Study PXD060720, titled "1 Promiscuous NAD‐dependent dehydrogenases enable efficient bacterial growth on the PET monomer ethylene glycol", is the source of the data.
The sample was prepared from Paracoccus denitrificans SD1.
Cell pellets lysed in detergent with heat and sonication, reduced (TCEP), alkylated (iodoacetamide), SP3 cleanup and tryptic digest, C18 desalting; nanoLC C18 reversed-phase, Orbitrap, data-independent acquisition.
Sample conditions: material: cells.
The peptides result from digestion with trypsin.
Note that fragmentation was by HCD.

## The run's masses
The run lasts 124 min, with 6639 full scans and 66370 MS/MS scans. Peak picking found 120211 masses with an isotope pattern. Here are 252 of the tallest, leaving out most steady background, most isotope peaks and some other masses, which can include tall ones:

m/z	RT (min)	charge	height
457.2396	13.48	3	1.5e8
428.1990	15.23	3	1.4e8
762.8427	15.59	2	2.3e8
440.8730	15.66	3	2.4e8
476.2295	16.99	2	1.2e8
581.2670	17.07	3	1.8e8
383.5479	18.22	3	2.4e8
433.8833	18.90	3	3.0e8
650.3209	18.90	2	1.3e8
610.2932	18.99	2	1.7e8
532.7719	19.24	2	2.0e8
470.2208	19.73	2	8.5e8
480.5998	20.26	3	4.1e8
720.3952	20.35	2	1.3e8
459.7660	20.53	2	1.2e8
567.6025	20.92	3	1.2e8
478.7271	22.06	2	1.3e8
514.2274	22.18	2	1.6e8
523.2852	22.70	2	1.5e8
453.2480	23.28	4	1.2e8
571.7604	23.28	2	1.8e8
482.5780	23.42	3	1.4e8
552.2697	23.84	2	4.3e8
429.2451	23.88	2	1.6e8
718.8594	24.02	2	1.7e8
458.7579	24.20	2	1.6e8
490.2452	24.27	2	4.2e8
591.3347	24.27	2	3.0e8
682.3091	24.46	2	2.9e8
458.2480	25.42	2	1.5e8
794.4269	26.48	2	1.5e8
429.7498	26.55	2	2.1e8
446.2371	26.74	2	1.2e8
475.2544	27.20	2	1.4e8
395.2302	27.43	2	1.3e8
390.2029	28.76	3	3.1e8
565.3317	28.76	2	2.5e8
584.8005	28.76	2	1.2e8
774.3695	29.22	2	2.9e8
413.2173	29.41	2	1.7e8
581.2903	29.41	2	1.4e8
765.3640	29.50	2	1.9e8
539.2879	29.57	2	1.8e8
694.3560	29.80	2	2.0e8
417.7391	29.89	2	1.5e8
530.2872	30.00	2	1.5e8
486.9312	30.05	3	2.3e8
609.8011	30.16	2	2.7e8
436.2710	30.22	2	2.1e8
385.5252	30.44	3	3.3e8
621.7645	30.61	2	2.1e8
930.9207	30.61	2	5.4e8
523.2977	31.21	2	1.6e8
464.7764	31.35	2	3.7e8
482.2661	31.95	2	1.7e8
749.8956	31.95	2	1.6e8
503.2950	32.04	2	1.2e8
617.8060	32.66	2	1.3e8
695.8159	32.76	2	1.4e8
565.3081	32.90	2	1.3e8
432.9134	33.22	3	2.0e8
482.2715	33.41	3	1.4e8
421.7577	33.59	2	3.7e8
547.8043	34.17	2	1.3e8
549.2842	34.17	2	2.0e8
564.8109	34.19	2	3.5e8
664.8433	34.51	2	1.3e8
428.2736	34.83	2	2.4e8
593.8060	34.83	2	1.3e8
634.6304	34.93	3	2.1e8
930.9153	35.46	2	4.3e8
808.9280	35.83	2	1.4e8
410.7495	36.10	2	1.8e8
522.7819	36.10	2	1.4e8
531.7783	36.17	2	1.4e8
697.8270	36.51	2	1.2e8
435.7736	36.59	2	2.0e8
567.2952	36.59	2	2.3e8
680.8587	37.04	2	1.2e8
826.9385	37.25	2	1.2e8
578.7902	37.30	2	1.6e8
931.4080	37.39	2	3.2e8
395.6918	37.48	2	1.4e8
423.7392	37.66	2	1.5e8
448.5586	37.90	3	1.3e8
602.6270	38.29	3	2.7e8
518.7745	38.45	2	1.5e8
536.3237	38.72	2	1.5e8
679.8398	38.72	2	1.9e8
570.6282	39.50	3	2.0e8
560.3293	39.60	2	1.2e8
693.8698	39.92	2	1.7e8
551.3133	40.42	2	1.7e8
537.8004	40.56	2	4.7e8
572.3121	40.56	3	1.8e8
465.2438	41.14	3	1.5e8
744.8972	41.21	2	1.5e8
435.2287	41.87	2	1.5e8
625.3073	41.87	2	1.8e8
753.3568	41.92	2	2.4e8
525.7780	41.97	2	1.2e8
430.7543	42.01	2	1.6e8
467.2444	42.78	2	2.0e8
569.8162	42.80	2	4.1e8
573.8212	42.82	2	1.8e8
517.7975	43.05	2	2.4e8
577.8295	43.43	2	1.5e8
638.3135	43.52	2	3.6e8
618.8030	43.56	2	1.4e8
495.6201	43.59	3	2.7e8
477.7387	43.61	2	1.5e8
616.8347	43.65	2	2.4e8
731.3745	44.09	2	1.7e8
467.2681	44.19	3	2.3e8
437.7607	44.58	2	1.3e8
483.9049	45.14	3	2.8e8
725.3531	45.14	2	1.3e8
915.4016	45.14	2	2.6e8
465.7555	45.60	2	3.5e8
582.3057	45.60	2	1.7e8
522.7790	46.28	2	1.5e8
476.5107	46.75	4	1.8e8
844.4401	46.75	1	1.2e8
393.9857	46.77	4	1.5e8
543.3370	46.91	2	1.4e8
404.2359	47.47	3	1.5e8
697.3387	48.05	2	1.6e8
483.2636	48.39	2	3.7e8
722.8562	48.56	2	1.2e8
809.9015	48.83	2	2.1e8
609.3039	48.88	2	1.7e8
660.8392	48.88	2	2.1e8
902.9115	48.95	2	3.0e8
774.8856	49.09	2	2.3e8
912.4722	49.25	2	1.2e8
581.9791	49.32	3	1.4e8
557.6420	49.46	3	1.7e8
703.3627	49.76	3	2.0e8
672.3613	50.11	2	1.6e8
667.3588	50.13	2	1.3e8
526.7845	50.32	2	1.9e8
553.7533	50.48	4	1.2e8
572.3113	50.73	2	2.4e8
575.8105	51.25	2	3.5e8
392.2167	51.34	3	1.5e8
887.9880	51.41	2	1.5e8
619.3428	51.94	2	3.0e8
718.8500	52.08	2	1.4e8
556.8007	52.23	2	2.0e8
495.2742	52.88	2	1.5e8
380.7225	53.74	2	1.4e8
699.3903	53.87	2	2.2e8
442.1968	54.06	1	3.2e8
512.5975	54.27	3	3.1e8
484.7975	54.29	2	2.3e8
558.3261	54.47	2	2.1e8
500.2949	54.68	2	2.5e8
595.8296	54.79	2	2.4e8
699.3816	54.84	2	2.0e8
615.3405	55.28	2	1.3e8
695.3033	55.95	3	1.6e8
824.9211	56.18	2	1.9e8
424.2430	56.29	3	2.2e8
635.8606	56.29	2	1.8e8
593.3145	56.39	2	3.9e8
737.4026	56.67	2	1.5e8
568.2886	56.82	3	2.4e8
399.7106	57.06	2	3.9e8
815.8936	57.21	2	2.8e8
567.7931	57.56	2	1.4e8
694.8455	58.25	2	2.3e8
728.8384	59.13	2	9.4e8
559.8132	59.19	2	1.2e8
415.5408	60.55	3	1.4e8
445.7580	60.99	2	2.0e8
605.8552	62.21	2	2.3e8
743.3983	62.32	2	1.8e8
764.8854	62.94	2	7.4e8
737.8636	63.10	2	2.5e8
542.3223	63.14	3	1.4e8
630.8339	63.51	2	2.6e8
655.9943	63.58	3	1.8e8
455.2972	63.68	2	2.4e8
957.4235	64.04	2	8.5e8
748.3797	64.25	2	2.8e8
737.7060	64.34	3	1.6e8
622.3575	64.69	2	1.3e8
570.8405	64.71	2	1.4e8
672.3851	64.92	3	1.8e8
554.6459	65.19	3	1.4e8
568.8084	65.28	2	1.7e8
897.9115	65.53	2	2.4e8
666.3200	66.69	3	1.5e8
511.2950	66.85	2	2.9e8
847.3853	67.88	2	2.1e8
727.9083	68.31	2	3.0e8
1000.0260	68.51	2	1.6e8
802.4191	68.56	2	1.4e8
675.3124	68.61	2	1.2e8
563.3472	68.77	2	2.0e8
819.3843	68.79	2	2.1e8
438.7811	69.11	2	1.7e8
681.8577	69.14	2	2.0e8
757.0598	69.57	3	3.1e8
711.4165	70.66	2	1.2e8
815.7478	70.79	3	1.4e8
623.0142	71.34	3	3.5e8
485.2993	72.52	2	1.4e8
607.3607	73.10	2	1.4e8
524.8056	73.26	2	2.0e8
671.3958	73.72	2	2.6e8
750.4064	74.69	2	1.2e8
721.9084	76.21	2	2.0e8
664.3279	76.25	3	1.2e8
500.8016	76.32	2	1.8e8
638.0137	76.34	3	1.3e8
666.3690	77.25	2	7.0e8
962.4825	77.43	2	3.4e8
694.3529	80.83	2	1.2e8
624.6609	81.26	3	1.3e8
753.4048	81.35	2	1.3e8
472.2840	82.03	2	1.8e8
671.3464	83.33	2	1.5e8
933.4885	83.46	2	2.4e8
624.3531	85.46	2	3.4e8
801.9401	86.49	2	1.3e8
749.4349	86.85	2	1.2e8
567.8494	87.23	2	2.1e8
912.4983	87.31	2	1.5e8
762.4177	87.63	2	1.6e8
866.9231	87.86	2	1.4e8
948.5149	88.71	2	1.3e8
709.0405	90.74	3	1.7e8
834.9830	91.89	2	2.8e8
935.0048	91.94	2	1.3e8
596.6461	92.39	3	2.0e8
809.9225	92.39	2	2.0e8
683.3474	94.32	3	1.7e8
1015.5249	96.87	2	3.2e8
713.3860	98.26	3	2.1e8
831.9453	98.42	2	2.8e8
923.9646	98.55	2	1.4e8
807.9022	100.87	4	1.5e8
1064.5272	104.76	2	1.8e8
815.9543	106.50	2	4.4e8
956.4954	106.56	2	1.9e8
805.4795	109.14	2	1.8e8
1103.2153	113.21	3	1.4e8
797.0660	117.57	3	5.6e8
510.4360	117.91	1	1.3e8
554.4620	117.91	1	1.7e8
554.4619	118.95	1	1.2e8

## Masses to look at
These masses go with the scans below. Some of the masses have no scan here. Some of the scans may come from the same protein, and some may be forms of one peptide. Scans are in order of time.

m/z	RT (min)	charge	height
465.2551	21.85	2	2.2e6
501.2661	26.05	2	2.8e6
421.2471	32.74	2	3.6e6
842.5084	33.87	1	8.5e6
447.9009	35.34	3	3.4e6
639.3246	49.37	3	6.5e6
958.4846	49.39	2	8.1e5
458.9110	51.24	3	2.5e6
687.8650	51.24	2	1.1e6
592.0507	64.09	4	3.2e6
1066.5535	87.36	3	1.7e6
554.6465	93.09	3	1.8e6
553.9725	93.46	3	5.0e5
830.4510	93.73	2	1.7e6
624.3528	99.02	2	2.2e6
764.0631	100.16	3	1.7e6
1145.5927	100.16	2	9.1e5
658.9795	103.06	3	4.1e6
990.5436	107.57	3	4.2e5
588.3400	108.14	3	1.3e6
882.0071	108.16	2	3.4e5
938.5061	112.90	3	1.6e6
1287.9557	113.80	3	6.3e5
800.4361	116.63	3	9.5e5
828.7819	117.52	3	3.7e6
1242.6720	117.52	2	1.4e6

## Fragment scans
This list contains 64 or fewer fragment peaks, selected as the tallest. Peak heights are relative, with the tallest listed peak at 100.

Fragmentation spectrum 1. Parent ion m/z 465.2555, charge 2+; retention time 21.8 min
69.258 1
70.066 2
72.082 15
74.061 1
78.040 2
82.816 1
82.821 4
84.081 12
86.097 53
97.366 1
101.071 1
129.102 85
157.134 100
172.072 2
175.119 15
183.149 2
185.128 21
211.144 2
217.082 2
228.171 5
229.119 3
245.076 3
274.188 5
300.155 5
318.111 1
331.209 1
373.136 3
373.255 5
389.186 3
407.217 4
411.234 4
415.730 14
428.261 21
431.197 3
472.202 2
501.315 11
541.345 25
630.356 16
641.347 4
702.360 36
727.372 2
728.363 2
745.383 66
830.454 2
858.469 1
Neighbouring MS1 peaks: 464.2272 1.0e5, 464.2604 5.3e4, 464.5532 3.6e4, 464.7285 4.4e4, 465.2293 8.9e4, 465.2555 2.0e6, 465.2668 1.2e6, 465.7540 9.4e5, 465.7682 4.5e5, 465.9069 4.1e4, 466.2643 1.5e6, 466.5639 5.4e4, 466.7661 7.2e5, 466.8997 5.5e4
Putative peptide: AIDEQVVR
Reliability: high, 99%
Other possibilities: none found
Marked peaks: imm. V (72.08); imm. L/I (86.10); imm. Q (101.07); a_2 (157.13); y_1 (175.12); b_2 (185.13); internal DE-CO (217.08); internal ID (229.12); internal DE (245.08); y_2 (274.19); b_3 (300.16); internal DEQ (373.14); y_3 (373.26); internal DEQV (472.20); y_4 (501.32); y_5 (630.36); y_6-H2O (727.37); y_6-NH3 (728.36); y_6 (745.38); y_7 (858.47)

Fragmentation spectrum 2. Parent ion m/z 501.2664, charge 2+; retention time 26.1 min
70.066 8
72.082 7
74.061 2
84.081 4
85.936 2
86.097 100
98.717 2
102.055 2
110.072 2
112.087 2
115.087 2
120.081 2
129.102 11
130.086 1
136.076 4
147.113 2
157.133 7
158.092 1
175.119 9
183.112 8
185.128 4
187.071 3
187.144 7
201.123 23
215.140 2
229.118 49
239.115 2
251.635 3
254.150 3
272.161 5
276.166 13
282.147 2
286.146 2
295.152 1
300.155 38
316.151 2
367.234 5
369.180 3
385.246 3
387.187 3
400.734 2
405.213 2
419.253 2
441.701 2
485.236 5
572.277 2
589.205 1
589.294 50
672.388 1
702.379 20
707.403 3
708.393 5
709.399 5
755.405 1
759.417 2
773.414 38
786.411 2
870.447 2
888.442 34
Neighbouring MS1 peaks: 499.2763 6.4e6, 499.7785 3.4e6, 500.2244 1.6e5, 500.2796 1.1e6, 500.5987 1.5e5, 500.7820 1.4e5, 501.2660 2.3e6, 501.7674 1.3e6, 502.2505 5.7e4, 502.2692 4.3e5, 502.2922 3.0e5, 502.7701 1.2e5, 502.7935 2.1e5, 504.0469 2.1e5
Putative peptide: IDALSPETR
Reliability: high, 99%
Other possibilities: none found
Marked peaks: imm. P (70.07); imm. T (74.06); imm. L/I (86.10); imm. E (102.06); imm. R-NH3 (112.09); internal AL-CO (157.13); y_1-NH3 (158.09); y_1 (175.12); internal AL (185.13); internal DA (187.07); a_2 (201.12); b_2 (229.12); y_4 2+ (251.64); a_3 (272.16); y_2 (276.17); b_3-H2O (282.15); y_5-H2O 2+ (286.15); y_5 2+ (295.15); b_3 (300.16); internal DALS (387.19); y_3 (405.21); y_4-NH3 (485.24); y_5 (589.29); y_6 (702.38); y_7-H2O (755.41); y_7 (773.41); y_8 (888.44)

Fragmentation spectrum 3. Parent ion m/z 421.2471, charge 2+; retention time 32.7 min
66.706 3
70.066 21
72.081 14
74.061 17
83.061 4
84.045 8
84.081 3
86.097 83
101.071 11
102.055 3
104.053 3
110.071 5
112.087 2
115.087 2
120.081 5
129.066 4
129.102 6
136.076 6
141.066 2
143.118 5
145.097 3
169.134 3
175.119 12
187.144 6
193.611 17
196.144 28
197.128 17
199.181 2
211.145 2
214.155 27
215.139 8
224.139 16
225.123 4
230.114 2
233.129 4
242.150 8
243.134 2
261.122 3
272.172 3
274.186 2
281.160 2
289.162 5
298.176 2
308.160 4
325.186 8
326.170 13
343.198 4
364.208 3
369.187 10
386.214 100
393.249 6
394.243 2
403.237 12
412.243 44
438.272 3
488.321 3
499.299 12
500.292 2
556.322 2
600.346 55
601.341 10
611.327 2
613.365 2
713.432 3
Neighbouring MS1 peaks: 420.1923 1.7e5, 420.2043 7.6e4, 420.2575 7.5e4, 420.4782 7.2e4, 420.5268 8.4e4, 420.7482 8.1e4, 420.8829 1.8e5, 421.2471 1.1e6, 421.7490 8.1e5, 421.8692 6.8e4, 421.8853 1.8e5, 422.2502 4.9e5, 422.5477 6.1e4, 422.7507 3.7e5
Putative peptide: QLTLPGGR
Reliability: high, 99%
Other possibilities: none found
Marked peaks: imm. P (70.07); imm. T (74.06); imm. Q-NH3 (84.05); imm. L/I (86.10); a_1 (101.07); imm. R-NH3 (112.09); y_1 (175.12); internal LT-CO (187.14); y_4 2+ (193.61); internal LT-H2O (197.13); internal LP (211.15); a_2 (214.16); internal LT (215.14); b_2-H2O (224.14); b_2-NH3 (225.12); b_2 (242.15); y_3 (289.16); b_3-H2O (325.19); b_3-NH3 (326.17); b_3 (343.20); y_4-NH3 (369.19); y_4 (386.21); parent-H2O 2+ (412.24); b_4-H2O (438.27); y_5 (499.30); y_6 (600.35); y_7 (713.43)

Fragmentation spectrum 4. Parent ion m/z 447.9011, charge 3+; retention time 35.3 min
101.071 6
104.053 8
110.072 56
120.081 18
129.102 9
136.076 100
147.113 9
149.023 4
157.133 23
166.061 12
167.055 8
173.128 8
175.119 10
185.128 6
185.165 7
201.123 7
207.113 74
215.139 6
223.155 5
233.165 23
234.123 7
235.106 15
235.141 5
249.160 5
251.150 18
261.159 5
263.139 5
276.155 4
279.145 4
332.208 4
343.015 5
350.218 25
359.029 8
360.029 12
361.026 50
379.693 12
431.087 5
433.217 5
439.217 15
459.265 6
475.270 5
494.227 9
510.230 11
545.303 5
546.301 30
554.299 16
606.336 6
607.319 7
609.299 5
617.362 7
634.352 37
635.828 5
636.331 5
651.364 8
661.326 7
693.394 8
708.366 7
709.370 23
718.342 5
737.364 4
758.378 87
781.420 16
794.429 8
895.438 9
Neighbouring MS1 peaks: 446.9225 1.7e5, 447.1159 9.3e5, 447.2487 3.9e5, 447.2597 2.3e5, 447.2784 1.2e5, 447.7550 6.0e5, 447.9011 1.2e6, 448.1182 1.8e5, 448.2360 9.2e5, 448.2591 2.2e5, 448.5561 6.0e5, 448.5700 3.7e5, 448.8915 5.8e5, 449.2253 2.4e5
Putative peptide: AYVIHPDLGNSR
Reliability: high, 99%
Other possibilities: none found
Marked peaks: imm. H (110.07); imm. Y (136.08); y_1 (175.12); a_2 (207.11); internal IH-CO (223.16); b_2 (235.11); internal IH (251.15); internal YV (263.14); internal VIH (350.22); y_7 2+ (379.69); y_4 (433.22); y_8-H2O 2+ (439.22); y_5 (546.30); y_10 2+ (554.30); y_11 2+ (635.83); y_11 2+ M+1 (636.33); y_6 (661.33); y_7 (758.38); y_8 (895.44)

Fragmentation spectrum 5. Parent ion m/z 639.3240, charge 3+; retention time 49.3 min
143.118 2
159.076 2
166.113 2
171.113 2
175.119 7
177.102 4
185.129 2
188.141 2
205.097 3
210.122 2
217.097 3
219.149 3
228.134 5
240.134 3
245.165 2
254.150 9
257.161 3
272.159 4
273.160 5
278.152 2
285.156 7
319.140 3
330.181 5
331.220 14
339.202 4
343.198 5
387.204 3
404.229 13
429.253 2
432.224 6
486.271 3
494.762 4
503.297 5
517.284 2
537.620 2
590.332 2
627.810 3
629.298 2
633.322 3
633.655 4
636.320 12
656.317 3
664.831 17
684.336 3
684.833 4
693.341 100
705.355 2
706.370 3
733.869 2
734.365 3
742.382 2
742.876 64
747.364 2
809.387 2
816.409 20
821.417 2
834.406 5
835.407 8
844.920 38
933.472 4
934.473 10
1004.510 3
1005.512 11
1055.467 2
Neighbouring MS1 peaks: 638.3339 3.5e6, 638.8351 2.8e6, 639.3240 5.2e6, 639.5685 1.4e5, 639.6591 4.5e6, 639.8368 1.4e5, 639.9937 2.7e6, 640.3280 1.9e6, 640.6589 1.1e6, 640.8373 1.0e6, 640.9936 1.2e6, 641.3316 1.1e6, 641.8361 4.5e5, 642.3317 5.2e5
Putative peptide: GGLGFVGGPGETQIEADRR
Reliability: high, 99%
Other possibilities: none found
Marked peaks: internal GL-CO (143.12); y_2 2+ (166.11); internal GL (171.11); y_1 (175.12); internal GF-CO (177.10); internal GF (205.10); b_3-H2O (210.12); b_3 (228.13); a_4 (257.16); b_4 (285.16); y_2 (331.22); a_5 (404.23); b_5 (432.22); y_8 2+ (494.76); y_4 (517.28); y_11-NH3 2+ (627.81); y_5-NH3 (629.30); parent-H2O 3+ (633.32); parent-NH3 3+ (633.66); y_11 2+ (636.32); y_12-NH3 2+ (656.32); y_12 2+ (664.83); y_13-H2O 2+ (684.34); y_13-NH3 2+ (684.83); y_13 2+ (693.34); y_14-H2O 2+ (733.87); y_14-NH3 2+ (734.37); b_9 (742.38); y_14 2+ (742.88); y_15 2+ (816.41); y_16 2+ (844.92)
Probably mixed in: GTIAVEDVNVMK (2+), giving b_2 (159.08); b_3 (272.16); y_2 (278.15); b_4 (343.20); y_5 (590.33); y_6 (705.36); y_7 (834.41); y_8 (933.47); y_9 (1004.51)

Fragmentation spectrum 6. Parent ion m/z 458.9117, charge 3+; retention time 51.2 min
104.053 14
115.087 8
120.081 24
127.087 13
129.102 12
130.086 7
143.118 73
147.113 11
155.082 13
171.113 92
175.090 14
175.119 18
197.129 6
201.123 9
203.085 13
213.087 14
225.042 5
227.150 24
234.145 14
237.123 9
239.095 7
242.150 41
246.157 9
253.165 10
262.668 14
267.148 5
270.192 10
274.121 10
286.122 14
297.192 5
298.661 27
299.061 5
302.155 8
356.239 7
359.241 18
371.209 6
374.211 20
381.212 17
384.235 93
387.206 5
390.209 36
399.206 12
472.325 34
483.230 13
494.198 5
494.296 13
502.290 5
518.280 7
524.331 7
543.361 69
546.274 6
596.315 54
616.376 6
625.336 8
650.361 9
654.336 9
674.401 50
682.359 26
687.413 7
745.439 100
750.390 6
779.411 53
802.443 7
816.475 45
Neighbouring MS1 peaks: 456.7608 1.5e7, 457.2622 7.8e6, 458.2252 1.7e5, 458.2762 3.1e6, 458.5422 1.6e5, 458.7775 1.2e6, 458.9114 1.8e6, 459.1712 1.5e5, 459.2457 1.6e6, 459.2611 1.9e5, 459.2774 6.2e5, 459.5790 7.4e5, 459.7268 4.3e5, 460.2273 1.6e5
Putative peptide: LRNPDPGMLFSK
Reliability: high, 99%
Other possibilities: none found
Marked peaks: imm. M (104.05); imm. F (120.08); b_2-NH3 2+ (127.09); y_1-H2O (129.10); y_1-NH3 (130.09); y_1 (147.11); y_2 (234.15); b_2-NH3 (253.17); b_2 (270.19); internal PGM (286.12); b_5 2+ (298.66); internal GML (302.16); a_3 (356.24); y_3 (381.21); b_3 (384.24); y_7 2+ (390.21); internal PGML (399.21); internal RNPD (483.23); y_4 (494.30); internal PGMLF (546.27); b_5 (596.32); y_5 (625.34); y_6 (682.36); b_7 (750.39); y_7 (779.41)
Probably mixed in: VAAMALIAR (2+), giving b_2 (171.11); y_1 (175.12); b_3 (242.15); y_2 (246.16); y_3 (359.24); y_4 (472.33); y_5 (543.36); y_6 (674.40); y_7 (745.44); y_8 (816.48)

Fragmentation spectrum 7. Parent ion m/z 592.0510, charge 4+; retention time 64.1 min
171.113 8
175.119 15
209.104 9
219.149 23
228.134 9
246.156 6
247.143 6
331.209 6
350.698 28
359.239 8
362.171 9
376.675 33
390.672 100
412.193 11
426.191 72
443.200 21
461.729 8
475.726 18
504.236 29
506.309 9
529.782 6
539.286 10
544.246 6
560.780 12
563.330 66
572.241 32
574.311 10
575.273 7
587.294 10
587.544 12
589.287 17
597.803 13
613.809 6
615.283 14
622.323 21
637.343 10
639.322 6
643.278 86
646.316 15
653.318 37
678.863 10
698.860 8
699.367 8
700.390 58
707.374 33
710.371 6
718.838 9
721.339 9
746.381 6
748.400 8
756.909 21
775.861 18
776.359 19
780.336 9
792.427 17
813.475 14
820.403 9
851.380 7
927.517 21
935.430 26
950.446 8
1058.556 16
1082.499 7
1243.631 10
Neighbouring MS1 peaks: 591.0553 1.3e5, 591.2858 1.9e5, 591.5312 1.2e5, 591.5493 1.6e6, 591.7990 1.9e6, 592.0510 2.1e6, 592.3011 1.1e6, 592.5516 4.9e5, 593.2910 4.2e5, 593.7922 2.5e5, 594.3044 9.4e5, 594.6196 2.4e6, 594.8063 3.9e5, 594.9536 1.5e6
Putative peptide: RAWLHEQGVITAEEVAEDGVR
Reliability: fairly high, 90%
Other possibilities: none found
Marked peaks: y_1 (175.12); y_3 (331.21); b_9 2+ (539.29); y_5 (575.27); parent-H2O 4+ (587.54); b_11-H2O 2+ (637.34); y_6 (646.32); b_13 2+ (746.38)

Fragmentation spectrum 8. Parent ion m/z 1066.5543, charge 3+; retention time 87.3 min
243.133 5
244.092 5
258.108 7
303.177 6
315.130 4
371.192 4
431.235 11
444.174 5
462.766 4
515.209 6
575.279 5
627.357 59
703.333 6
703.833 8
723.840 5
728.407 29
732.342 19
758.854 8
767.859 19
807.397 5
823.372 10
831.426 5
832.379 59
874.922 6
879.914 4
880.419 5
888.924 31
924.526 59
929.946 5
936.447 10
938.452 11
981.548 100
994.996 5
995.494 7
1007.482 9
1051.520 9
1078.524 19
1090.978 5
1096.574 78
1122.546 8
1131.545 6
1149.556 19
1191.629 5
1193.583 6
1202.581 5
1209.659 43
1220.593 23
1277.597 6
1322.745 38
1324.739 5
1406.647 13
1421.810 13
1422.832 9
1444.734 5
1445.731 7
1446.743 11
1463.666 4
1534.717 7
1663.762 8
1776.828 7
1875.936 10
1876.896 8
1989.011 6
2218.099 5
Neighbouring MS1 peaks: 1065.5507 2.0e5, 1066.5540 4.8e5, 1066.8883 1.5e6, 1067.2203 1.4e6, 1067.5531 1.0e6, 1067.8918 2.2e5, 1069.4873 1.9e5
Putative peptide: EEIGQHLEAAAAGEGAELVLIDGPVTPVQQR
Reliability: high, 99%
Other possibilities: none found
Marked peaks: internal EI (243.13); internal GEG (244.09); internal AGE (258.11); y_2 (303.18); internal AGEG (315.13); internal GAEL (371.19); y_3 (431.24); y_8 2+ (462.77); b_11 2+ (575.28); y_5 (627.36); b_14 2+ (703.83); b_15-NH3 2+ (723.84); y_6 (728.41); b_15 2+ (732.34); b_16-H2O 2+ (758.85); b_16 2+ (767.86); b_7 (807.40); b_17-H2O 2+ (823.37); b_17 2+ (832.38); b_18-H2O 2+ (879.91); b_18-NH3 2+ (880.42); b_18 2+ (888.92); y_8 (924.53); b_19-NH3 2+ (929.95); b_8 (936.45); b_19 2+ (938.45); y_9 (981.55); b_20 2+ (995.00); b_20 2+ M+1 (995.49); b_9 (1007.48); b_10 (1078.52); y_10 (1096.57); b_11-H2O (1131.55); b_11 (1149.56); y_11-H2O (1191.63); b_12-H2O (1202.58); y_11 (1209.66); b_12 (1220.59); b_13 (1277.60); y_12 (1322.75); b_14 (1406.65); y_13 (1421.81); b_15 (1463.67); b_16 (1534.72); b_17 (1663.76); b_18 (1776.83); b_19 (1875.94); b_20 (1989.01)

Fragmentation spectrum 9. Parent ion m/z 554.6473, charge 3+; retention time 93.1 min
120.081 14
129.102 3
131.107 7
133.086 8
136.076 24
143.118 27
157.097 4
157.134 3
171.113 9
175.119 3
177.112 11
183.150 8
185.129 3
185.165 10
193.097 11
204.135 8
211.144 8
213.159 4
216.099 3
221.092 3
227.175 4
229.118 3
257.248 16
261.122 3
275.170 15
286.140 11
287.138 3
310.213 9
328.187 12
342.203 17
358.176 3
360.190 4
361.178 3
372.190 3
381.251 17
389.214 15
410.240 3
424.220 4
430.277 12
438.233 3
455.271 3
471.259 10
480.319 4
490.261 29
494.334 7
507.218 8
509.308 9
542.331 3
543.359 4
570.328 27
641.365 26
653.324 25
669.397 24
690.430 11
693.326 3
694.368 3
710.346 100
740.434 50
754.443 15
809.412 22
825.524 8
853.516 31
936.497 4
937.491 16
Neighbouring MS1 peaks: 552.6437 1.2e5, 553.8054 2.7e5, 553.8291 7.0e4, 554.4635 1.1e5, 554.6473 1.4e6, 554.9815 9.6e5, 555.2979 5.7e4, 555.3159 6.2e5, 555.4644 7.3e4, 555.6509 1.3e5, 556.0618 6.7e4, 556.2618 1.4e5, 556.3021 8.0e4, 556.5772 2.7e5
Putative peptide: VPYPIVALVGYTNAGK
Reliability: high, 99%
Other possibilities: none found
Marked peaks: y_1-H2O (129.10); imm. Y (136.08); internal VA-CO (143.12); internal VG (157.10); internal AL-CO (157.13); internal VA (171.11); internal PI-CO (183.15); internal AL (185.13); internal IV-CO (185.17); internal GY-CO (193.10); y_2 (204.14); internal PI (211.14); internal IV (213.16); internal TN (216.10); internal GY (221.09); internal PY (261.12); y_3 (275.17); internal PIV (310.21); internal PYP (358.18); b_3 (360.19); y_4-NH3 (372.19); internal PIVA (381.25); y_4 (389.21); internal PYPI (471.26); y_5 (490.26); internal PIVAL (494.33); a_5 (542.33); b_5 (570.33); internal PYPIVA (641.37); y_6 (653.32); b_6 (669.40); y_7-NH3 (693.33); y_7 (710.35); b_7 (740.43); y_8 (809.41); a_8 (825.52); b_8 (853.52)

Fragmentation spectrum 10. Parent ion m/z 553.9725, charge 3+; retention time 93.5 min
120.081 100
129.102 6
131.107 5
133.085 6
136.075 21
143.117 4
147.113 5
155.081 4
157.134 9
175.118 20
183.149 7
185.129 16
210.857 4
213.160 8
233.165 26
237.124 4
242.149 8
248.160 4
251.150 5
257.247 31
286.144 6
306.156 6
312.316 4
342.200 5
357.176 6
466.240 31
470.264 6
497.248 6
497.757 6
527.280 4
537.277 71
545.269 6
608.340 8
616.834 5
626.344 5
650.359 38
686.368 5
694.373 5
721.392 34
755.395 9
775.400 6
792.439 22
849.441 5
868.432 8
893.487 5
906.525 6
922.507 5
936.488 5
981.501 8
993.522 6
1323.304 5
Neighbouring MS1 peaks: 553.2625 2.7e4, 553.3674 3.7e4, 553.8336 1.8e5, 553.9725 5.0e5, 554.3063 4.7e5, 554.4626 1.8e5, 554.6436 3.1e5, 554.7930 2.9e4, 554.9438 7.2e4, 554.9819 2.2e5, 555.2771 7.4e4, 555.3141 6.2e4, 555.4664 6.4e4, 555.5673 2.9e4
Putative peptide: EGVLQVELAALAYQR
Reliability: high, 99%
Other possibilities: none found
Marked peaks: imm. Y (136.08); internal LA-CO (157.13); y_1 (175.12); internal LA (185.13); internal VL (213.16); internal LQ (242.15); b_3 (286.14); internal VEL (342.20); internal QVE (357.18); y_3 (466.24); b_5 (527.28); y_4 (537.28); b_6-H2O (608.34); b_6 (626.34); y_5 (650.36); y_6 (721.39); b_7 (755.40); y_7-NH3 (775.40); y_7 (792.44); b_10-NH3 (993.52)

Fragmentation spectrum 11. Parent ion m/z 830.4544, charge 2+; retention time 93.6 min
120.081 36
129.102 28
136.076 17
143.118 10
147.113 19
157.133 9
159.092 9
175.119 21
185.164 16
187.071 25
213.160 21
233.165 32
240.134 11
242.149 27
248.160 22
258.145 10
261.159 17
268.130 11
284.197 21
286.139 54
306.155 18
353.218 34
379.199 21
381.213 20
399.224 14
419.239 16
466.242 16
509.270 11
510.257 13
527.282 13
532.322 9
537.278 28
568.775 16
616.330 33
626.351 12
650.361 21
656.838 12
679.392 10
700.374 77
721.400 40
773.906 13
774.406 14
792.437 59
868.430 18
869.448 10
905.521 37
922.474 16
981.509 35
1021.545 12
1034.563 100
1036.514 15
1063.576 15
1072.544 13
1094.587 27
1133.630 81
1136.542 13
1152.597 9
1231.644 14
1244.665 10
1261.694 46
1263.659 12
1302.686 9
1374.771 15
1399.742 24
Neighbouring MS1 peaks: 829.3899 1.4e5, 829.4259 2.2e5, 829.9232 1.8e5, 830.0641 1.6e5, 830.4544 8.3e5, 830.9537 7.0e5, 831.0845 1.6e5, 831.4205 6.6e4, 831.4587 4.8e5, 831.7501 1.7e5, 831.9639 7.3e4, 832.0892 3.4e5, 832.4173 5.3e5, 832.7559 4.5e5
The same neutral mass as scan 10, in a different charge state and at about the same time. Shared peaks include scan 10's b_5, b_6, y_1, y_3, y_4, y_5, y_6 and y_7.
Putative peptide: EGVLQVELAALAYQR
Reliability: high, 99%
Other possibilities: none found
Marked peaks: imm. Y (136.08); y_1 (175.12); internal VL-CO (185.16); b_2 (187.07); internal VL (213.16); internal LQ (242.15); a_3 (258.15); b_3-H2O (268.13); b_3 (286.14); b_4-H2O (381.21); b_4 (399.22); y_3 (466.24); b_5-H2O (509.27); b_5-NH3 (510.26); b_5 (527.28); y_4 (537.28); b_6 (626.35); y_5 (650.36); y_6 (721.40); y_7 (792.44); y_8 (905.52); y_9 (1034.56); y_10 (1133.63); y_11-NH3 (1244.67); y_11 (1261.69); y_12 (1374.77)
Probably mixed in: IFPAHLIENFVMTK (2+), giving y_1 (147.11); y_2 (248.16); b_2 (261.16); y_3 (379.20); b_6 (679.39); y_8 (981.51); y_9 (1094.59); y_10 (1231.64); y_11 (1302.69); y_12 (1399.74)

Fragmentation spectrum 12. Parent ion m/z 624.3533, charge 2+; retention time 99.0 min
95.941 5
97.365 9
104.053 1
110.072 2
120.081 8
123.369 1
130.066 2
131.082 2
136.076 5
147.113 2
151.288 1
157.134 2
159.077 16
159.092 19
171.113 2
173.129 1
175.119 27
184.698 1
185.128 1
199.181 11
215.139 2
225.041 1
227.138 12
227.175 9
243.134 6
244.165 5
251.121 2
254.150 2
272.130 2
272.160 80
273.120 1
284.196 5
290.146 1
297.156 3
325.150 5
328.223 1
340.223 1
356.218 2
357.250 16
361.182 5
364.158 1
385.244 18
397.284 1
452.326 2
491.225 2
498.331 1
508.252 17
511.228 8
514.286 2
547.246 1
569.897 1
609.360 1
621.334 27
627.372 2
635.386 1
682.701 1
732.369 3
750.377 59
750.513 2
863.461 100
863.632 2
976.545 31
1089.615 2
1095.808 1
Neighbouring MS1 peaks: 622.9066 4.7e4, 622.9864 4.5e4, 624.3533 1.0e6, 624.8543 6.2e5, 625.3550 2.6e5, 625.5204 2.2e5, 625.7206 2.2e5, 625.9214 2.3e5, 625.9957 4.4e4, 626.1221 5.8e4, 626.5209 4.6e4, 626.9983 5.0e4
Putative peptide: TGLILEIFADR
Reliability: high, 99%
Other possibilities: none found
Marked peaks: imm. F (120.08); a_2 (131.08); b_2 (159.08); internal GL (171.11); y_1 (175.12); internal LI-CO (199.18); internal LE-CO (215.14); internal LI (227.18); internal LE (243.13); a_3 (244.17); b_3-H2O (254.15); b_3 (272.16); y_2-NH3 (273.12); internal GLI (284.20); y_2 (290.15); internal ILE (356.22); a_4 (357.25); y_3 (361.18); b_4 (385.24); y_4-NH3 (491.23); b_5 (498.33); y_4 (508.25); b_6-H2O (609.36); y_5 (621.33); b_6 (627.37); y_6-H2O (732.37); y_6 (750.38); y_7 (863.46); y_8 (976.55)

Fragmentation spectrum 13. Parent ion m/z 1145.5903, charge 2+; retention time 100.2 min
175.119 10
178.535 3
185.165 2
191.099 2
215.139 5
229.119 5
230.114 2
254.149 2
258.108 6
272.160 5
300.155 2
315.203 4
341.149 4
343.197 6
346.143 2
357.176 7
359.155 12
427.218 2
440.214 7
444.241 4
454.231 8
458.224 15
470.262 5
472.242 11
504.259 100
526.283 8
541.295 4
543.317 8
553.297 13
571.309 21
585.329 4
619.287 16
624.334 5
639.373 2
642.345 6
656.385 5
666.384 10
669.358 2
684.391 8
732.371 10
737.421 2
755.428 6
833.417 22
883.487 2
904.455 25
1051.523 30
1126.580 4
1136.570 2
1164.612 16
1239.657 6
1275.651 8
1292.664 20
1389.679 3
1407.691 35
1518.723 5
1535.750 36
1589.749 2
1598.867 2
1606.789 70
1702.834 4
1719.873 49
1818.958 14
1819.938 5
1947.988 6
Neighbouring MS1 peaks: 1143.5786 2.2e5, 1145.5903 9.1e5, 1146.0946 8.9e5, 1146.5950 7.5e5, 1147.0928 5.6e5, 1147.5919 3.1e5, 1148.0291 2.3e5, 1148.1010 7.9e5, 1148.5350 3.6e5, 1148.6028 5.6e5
Putative peptide: LTGAEVLAQDQLFATLDPTMR
Reliability: high, 99%
Other possibilities: none found
Marked peaks: y_1 (175.12); b_2 (215.14); internal EV (229.12); internal TGA (230.11); b_3-H2O (254.15); internal GAE (258.11); b_3 (272.16); internal AEV (300.16); a_4 (315.20); b_4 (343.20); internal DQL (357.18); internal TGAE (359.16); internal TLDP (427.22); b_5-H2O (454.23); b_5 (472.24); y_4 (504.26); a_6 (543.32); b_6-H2O (553.30); b_6 (571.31); y_5 (619.29); b_7-H2O (666.38); b_7 (684.39); y_6 (732.37); b_8-H2O (737.42); b_8 (755.43); y_7 (833.42); b_9 (883.49); y_8 (904.46); y_9 (1051.52); b_11 (1126.58); y_10 (1164.61); b_12 (1239.66); y_11 (1292.66); y_12-H2O (1389.68); y_12 (1407.69); y_13-NH3 (1518.72); y_13 (1535.75); y_14-NH3 (1589.75); y_14 (1606.79); y_15-NH3 (1702.83); y_15 (1719.87); y_17 (1947.99)

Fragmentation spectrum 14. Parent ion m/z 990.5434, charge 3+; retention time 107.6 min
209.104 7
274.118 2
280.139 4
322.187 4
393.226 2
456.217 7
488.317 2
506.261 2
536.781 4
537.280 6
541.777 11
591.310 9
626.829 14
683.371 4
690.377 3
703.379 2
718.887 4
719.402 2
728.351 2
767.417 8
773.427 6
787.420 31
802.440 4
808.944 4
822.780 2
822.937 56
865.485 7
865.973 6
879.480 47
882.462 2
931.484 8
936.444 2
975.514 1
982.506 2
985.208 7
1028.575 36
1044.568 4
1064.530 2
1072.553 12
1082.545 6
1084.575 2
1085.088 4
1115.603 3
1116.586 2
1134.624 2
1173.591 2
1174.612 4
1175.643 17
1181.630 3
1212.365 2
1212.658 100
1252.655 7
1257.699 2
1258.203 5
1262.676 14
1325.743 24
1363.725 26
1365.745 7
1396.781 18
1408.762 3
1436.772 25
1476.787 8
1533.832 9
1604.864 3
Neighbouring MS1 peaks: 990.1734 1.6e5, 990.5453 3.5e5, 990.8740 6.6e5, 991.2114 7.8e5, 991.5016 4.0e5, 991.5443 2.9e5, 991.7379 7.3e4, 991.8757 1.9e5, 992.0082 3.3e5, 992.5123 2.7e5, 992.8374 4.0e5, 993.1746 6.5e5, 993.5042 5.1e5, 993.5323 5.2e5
Putative peptide: RSPDLALEEAVALAHALPAIEVTGAEVAR
Reliability: high, 99%
Other possibilities: none found
Marked peaks: internal AH (209.10); internal AHA (280.14); internal LAH (322.19); internal ALAH (393.23); b_4 (456.22); b_9 2+ (506.26); b_10 2+ (541.78); b_11 2+ (591.31); b_12 2+ (626.83); b_13 2+ (683.37); y_14-NH3 2+ (690.38); y_7 (703.38); b_14 2+ (718.89); y_15 2+ (767.42); b_15 2+ (787.42); y_8 (802.44); b_16 2+ (822.94); b_17 2+ (879.48); b_8 (882.46); y_9 (931.48); y_10 (1044.57); b_10-H2O (1064.53); b_10 (1082.55); y_11 (1115.60); b_23-H2O 2+ (1175.64); y_12 (1212.66); b_12 (1252.66); y_25 2+ (1257.70); y_13 (1325.74); y_27 2+ (1363.73); b_13 (1365.75); y_14 (1396.78); b_14 (1436.77); y_15 (1533.83); y_16 (1604.86)

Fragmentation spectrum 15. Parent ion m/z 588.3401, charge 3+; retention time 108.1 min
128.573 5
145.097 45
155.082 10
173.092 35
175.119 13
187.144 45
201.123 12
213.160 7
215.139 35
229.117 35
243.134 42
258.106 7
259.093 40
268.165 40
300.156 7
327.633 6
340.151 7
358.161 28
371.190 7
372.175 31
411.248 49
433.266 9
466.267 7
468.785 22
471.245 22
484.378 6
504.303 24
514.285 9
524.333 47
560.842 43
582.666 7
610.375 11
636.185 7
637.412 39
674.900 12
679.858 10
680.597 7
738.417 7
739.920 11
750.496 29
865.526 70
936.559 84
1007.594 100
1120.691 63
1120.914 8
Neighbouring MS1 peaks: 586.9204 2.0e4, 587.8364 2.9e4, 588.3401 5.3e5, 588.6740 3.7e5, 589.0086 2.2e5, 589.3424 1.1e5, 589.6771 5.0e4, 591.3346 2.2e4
Putative peptide: ATLEEVLAADLILHVR
Reliability: high, 99%
Other possibilities: none found
Marked peaks: a_2 (145.10); b_2-H2O (155.08); b_2 (173.09); y_1 (175.12); internal TL-CO (187.14); internal EV-CO (201.12); internal VL (213.16); internal TL (215.14); internal EV (229.12); internal LE (243.13); internal AAD (258.11); internal EE (259.09); b_3-H2O (268.17); internal ADL (300.16); internal EEV-H2O (340.15); internal EEV (358.16); internal LAAD (371.19); internal LEE (372.18); y_3 (411.25); y_7 2+ (433.27); y_8 2+ (468.79); internal LEEV (471.25); y_9 2+ (504.30); y_4 (524.33); y_10 2+ (560.84); parent-NH3 3+ (582.67); y_11 2+ (610.38); y_5 (637.41); y_12 2+ (674.90); y_6 (750.50); y_7 (865.53); y_8 (936.56); y_9 (1007.59); y_10 (1120.69)

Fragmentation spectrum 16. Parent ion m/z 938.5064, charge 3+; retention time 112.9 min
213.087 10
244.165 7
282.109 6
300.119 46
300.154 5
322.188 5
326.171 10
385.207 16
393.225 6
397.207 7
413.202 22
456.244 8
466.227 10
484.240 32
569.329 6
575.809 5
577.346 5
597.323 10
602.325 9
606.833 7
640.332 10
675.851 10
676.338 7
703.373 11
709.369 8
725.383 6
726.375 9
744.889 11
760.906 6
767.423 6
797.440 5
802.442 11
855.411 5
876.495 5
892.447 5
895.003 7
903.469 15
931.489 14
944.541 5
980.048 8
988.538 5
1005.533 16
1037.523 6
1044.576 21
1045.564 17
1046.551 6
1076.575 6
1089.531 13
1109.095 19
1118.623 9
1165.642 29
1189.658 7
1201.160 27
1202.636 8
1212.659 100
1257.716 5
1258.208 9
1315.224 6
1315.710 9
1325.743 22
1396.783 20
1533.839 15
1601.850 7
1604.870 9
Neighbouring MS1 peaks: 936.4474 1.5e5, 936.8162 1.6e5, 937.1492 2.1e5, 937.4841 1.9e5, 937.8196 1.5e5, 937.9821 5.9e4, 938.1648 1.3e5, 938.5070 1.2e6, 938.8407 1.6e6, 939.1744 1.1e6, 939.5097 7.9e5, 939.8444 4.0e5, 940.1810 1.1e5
Compared with scan 14, this peptide measures about 156.11 Da lighter. Recurring here: scan 14's y_9, y_10, y_12, y_13, y_14, y_15, y_15 2+ and y_16. Shifted by that mass, divided by the ion's charge: that scan's b_15 2+ to 709.37 (b_14 2+ here), b_16 2+ to 744.89 (b_15 2+ here).
Putative peptide: SPDLALEEAVALAHALPAIEVTGAEVAR
Reliability: high, 99%
Other possibilities: none found
Marked peaks: internal PD (213.09); b_3-H2O (282.11); b_3 (300.12); internal DLA (300.15); internal LAH (322.19); internal PDL (326.17); a_4 (385.21); internal ALAH (393.23); internal PDLA (397.21); b_4 (413.20); a_5 (456.24); b_5-H2O (466.23); b_5 (484.24); a_6 (569.33); b_6 (597.32); y_6 (602.33); y_12 2+ (606.83); y_7 (703.37); b_14 2+ (709.37); b_7 (726.38); b_15 2+ (744.89); y_15 2+ (767.42); y_8 (802.44); b_8 (855.41); y_18 2+ (895.00); y_9 (931.49); y_19 2+ (944.54); y_20 2+ (980.05); y_10 (1044.58); y_22 2+ (1109.10); y_23 2+ (1165.64); y_24 2+ (1201.16); y_12 (1212.66); y_26 2+ (1315.22); y_13 (1325.74); y_14 (1396.78); y_15 (1533.84); b_16 (1601.85); y_16 (1604.87)

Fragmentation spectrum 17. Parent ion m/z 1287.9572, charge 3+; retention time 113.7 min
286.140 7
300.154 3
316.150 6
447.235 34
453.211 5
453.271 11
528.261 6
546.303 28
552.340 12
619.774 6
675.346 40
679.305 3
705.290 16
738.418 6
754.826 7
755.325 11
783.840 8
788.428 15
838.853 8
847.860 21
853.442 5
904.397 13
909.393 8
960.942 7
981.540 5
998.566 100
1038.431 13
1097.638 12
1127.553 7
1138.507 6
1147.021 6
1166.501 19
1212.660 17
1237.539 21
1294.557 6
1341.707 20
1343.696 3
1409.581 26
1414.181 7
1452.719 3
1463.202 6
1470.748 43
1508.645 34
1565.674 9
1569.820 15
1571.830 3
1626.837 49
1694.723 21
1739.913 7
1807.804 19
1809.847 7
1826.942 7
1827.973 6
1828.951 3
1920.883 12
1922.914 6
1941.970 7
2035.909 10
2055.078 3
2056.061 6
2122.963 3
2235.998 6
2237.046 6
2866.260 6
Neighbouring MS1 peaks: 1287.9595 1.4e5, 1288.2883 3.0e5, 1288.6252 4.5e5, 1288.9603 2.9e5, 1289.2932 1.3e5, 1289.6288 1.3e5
Putative peptide: DISHPETEEQAGDVGEILDSLGVEEDVPLIEVWNK
Reliability: high, 99%
Other possibilities: none found
Marked peaks: internal VGE (286.14); internal GEI (300.15); b_3 (316.15); y_3 (447.24); b_4 (453.21); internal PLIE (453.27); y_4 (546.30); internal PLIEV (552.34); y_5 (675.35); b_6 (679.31); b_13 2+ (705.29); internal PLIEVW (738.42); b_14 2+ (754.83); b_14 2+ M+1 (755.33); y_6 (788.43); b_16-H2O 2+ (838.85); b_16 2+ (847.86); b_17 2+ (904.40); b_8 (909.39); b_18 2+ (960.94); y_8-NH3 (981.54); y_8 (998.57); b_9 (1038.43); y_9 (1097.64); b_22-NH3 2+ (1138.51); b_22 2+ (1147.02); b_10 (1166.50); y_10 (1212.66); b_11 (1237.54); b_12 (1294.56); y_11 (1341.71); b_13 (1409.58); y_12-H2O (1452.72); y_12 (1470.75); b_14 (1508.65); b_15 (1565.67); y_13 (1569.82); y_14 (1626.84); b_16 (1694.72); y_15 (1739.91); b_17 (1807.80); y_16 (1826.94); b_18 (1920.88); y_17 (1941.97); b_19 (2035.91); y_18 (2055.08); b_20 (2122.96); b_21 (2236.00)

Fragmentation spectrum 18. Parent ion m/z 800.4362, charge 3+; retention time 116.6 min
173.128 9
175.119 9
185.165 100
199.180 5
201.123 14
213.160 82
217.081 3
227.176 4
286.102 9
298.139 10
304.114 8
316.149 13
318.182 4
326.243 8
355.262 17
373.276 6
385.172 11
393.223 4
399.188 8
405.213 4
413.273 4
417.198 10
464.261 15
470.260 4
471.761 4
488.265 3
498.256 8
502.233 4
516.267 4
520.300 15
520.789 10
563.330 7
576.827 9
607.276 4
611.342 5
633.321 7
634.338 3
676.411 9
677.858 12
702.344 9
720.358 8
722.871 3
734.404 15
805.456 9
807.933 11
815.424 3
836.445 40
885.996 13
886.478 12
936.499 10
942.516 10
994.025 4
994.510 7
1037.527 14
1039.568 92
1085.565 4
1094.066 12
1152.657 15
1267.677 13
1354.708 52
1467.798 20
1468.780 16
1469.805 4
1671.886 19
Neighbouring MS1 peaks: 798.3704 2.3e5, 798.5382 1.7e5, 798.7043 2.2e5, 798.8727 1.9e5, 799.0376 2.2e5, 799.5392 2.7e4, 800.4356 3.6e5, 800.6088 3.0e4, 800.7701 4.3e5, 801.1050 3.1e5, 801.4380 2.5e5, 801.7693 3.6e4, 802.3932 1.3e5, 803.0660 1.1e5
Putative peptide: VILSDTVGFISDLPHELVAAFR
Reliability: high, 99%
Other possibilities: none found
Marked peaks: internal LS-CO (173.13); y_1 (175.12); a_2 (185.17); internal IL-CO (199.18); internal LS (201.12); b_2 (213.16); internal DT (217.08); internal IL (227.18); internal SDT-H2O (286.10); internal LSD-H2O (298.14); internal SDT (304.11); internal LSD (316.15); internal GFI (318.18); b_3 (326.24); y_3 (393.22); internal TVGF (405.21); b_4 (413.27); internal LSDT (417.20); y_4 (464.26); y_8 2+ (471.76); y_5 (563.33); y_10 2+ (576.83); b_6-H2O (611.34); y_11 2+ (634.34); y_6 (676.41); y_12 2+ (677.86); y_13 2+ (734.40); y_7 (805.46); y_14 2+ (807.93); y_15 2+ (836.45); y_17 2+ (936.50); y_8 (942.52); y_18 2+ (994.03); y_19 2+ (1037.53); y_9 (1039.57); y_20-NH3 2+ (1085.57); y_20 2+ (1094.07); y_10 (1152.66); y_11 (1267.68); y_12 (1354.71); y_13 (1467.80); y_15 (1671.89)

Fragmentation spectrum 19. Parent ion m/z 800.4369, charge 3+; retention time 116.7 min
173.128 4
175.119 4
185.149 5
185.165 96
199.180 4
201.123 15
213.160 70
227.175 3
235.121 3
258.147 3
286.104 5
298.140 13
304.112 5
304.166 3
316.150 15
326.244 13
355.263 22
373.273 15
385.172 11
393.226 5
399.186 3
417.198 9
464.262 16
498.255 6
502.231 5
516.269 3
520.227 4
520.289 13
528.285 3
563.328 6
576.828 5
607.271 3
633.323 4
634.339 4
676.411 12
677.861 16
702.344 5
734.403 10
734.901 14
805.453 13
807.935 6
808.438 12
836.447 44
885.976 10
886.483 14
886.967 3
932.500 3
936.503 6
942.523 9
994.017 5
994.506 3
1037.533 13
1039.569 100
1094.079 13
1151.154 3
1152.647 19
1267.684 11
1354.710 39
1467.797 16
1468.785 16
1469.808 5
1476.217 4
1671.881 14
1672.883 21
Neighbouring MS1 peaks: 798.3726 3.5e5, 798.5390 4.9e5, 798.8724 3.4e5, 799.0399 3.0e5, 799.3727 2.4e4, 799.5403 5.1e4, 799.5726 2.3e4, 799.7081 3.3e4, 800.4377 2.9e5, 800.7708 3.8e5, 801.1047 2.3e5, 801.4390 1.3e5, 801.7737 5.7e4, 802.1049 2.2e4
Same precursor as scan 18 and at about the same time. Recurring here: scan 18's y_13 2+, y_14 2+, y_15, y_15 2+, y_17 2+, y_18 2+, y_19 2+ and y_20 2+.
Putative peptide: VILSDTVGFISDLPHELVAAFR
Reliability: high, 99%
Other possibilities: none found
Marked peaks: internal LS-CO (173.13); y_1 (175.12); a_2 (185.17); internal IL-CO (199.18); internal LS (201.12); b_2 (213.16); internal IL (227.18); internal PH (235.12); internal TVG (258.15); internal SDT-H2O (286.10); internal LSD-H2O (298.14); internal SDT (304.11); internal VGF (304.17); internal LSD (316.15); b_3 (326.24); y_3 (393.23); internal LSDT (417.20); y_4 (464.26); y_9 2+ (520.29); y_5 (563.33); y_10 2+ (576.83); y_11 2+ (634.34); y_6 (676.41); y_12 2+ (677.86); y_13 2+ (734.40); y_13 2+ M+1 (734.90); y_7 (805.45); y_14 2+ (807.94); y_15 2+ (836.45); y_16 2+ (885.98); y_16 2+ M+1 (886.48); b_9 (932.50); y_17 2+ (936.50); y_8 (942.52); y_18 2+ (994.02); y_19 2+ (1037.53); y_9 (1039.57); y_20 2+ (1094.08); y_10 (1152.65); y_11 (1267.68); y_12 (1354.71); y_13 (1467.80); y_15 (1671.88); y_15 M+1 (1672.88)

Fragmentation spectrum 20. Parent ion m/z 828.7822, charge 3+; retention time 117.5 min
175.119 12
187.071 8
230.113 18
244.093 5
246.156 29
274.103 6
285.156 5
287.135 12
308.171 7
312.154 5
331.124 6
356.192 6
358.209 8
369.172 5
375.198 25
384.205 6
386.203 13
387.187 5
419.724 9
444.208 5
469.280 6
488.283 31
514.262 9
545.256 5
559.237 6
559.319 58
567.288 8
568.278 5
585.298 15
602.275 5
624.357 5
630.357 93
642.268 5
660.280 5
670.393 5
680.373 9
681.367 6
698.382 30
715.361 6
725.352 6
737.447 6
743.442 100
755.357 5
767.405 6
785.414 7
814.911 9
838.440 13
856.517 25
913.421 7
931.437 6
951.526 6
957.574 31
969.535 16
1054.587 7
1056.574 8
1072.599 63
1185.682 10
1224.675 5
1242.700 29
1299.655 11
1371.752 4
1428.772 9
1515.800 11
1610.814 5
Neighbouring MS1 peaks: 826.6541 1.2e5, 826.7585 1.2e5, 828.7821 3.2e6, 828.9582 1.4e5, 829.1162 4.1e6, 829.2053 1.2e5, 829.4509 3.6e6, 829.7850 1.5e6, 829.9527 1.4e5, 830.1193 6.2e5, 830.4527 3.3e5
Putative peptide: TQGVQAISALSGEGLDTLLAAIEAR
Reliability: high, 99%
Other possibilities: none found
Marked peaks: y_1 (175.12); internal GE (187.07); b_2 (230.11); internal GEG (244.09); y_2 (246.16); internal SGE (274.10); internal QGV (285.16); b_3 (287.14); internal SGEG (331.12); internal GVQA (356.19); a_4 (358.21); b_4-NH3 (369.17); y_3 (375.20); b_4 (386.20); internal LSGE (387.19); y_4 (488.28); b_5 (514.26); y_5 (559.32); b_6-H2O (567.29); b_6-NH3 (568.28); b_6 (585.30); y_6 (630.36); b_7-H2O (680.37); b_7 (698.38); y_7 (743.44); b_8-H2O (767.41); b_8 (785.41); b_9-H2O (838.44); y_8 (856.52); b_10-H2O (951.53); y_9 (957.57); b_10 (969.54); y_10-H2O (1054.59); b_11 (1056.57); y_10 (1072.60); y_11 (1185.68); y_12 (1242.70); b_14 (1299.66); y_13 (1371.75); y_14 (1428.77); y_15 (1515.80); b_17-H2O (1610.81)

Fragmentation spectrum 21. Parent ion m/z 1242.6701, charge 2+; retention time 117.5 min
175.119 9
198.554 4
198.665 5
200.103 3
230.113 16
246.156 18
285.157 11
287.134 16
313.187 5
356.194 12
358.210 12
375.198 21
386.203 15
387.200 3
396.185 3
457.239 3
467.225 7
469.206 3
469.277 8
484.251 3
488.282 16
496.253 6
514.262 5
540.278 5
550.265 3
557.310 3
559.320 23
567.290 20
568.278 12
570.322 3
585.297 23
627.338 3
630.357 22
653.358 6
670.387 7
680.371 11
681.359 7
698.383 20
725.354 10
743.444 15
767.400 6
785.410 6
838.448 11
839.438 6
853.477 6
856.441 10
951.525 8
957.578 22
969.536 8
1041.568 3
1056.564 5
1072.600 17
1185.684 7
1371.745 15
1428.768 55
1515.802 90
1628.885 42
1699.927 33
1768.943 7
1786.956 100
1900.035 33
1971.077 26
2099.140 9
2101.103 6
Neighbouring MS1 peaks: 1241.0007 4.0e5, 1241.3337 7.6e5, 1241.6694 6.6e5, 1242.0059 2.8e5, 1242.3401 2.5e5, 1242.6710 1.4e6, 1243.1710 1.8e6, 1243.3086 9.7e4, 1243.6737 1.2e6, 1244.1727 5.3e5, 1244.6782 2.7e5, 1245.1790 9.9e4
Same neutral mass as scan 20, in a different charge state and at about the same time. Shared peaks include scan 20's y_6, y_7, y_9, y_10, y_11, y_13, y_14 and y_15.
Putative peptide: TQGVQAISALSGEGLDTLLAAIEAR
Reliability: high, 99%
Other possibilities: none found
Marked peaks: y_1 (175.12); internal QA (200.10); b_2 (230.11); y_2 (246.16); internal QGV (285.16); b_3 (287.13); internal QAI (313.19); internal GVQA (356.19); a_4 (358.21); y_3 (375.20); b_4 (386.20); y_4 (488.28); b_5-H2O (496.25); b_5 (514.26); y_5 (559.32); b_6-H2O (567.29); b_6-NH3 (568.28); b_6 (585.30); y_6 (630.36); a_7 (670.39); b_7-H2O (680.37); b_7-NH3 (681.36); b_7 (698.38); y_7 (743.44); b_8-H2O (767.40); b_8 (785.41); b_9-H2O (838.45); b_10-H2O (951.53); y_9 (957.58); b_10 (969.54); b_11 (1056.56); y_10 (1072.60); y_11 (1185.68); y_13 (1371.75); y_14 (1428.77); y_15 (1515.80); y_16 (1628.89); y_17 (1699.93); y_18-H2O (1768.94); y_18 (1786.96); y_19 (1900.04); y_20 (1971.08); y_21 (2099.14)

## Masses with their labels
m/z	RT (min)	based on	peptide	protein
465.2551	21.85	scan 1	AIDEQVVR	hflX
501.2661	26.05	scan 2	IDALSPETR	hflX
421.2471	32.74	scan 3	QLTLPGGR	hflX
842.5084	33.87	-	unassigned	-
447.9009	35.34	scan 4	AYVIHPDLGNSR	hflX
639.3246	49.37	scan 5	GGLGFVGGPGETQIEADRR	hflX
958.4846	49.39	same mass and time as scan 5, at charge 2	GGLGFVGGPGETQIEADRR	hflX
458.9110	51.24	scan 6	LRNPDPGMLFSK	hflX
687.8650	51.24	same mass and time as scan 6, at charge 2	LRNPDPGMLFSK	hflX
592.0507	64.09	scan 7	RAWLHEQGVITAEEVAEDGVR	hflX
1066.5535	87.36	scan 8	EEIGQHLEAAAAGEGAELVLIDGPVTPVQQR	hflX
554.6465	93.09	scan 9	VPYPIVALVGYTNAGK	hflX
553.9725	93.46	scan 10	EGVLQVELAALAYQR	hflX
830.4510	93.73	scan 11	EGVLQVELAALAYQR	hflX
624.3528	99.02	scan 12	TGLILEIFADR	hflX
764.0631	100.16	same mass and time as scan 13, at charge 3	LTGAEVLAQDQLFATLDPTMR	hflX
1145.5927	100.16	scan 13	LTGAEVLAQDQLFATLDPTMR	hflX
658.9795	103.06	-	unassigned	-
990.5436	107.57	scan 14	RSPDLALEEAVALAHALPAIEVTGAEVAR	hflX
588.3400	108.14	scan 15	ATLEEVLAADLILHVR	hflX
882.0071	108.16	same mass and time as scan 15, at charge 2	ATLEEVLAADLILHVR	hflX
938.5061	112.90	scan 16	SPDLALEEAVALAHALPAIEVTGAEVAR	hflX
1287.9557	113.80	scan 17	DISHPETEEQAGDVGEILDSLGVEEDVPLIEVWNK	hflX
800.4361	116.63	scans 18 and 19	VILSDTVGFISDLPHELVAAFR	hflX
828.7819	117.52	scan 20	TQGVQAISALSGEGLDTLLAAIEAR	hflX
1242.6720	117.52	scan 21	TQGVQAISALSGEGLDTLLAAIEAR	hflX

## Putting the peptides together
- Scans 1, 2, 3, 4, 5, 6, 7, 8, 9, 10, 11, 12, 13, 14, 15, 16, 17, 18, 19, 20 and 21: 18 peptides of GTPase HflX (hflX, A1B9J3). These scans cover residues 14-25, 28-68, 72-102, 116-126, 131-145, 160-186, 208-223, 230-258, 260-341, 351-375 and 399-419 of its 435 residues.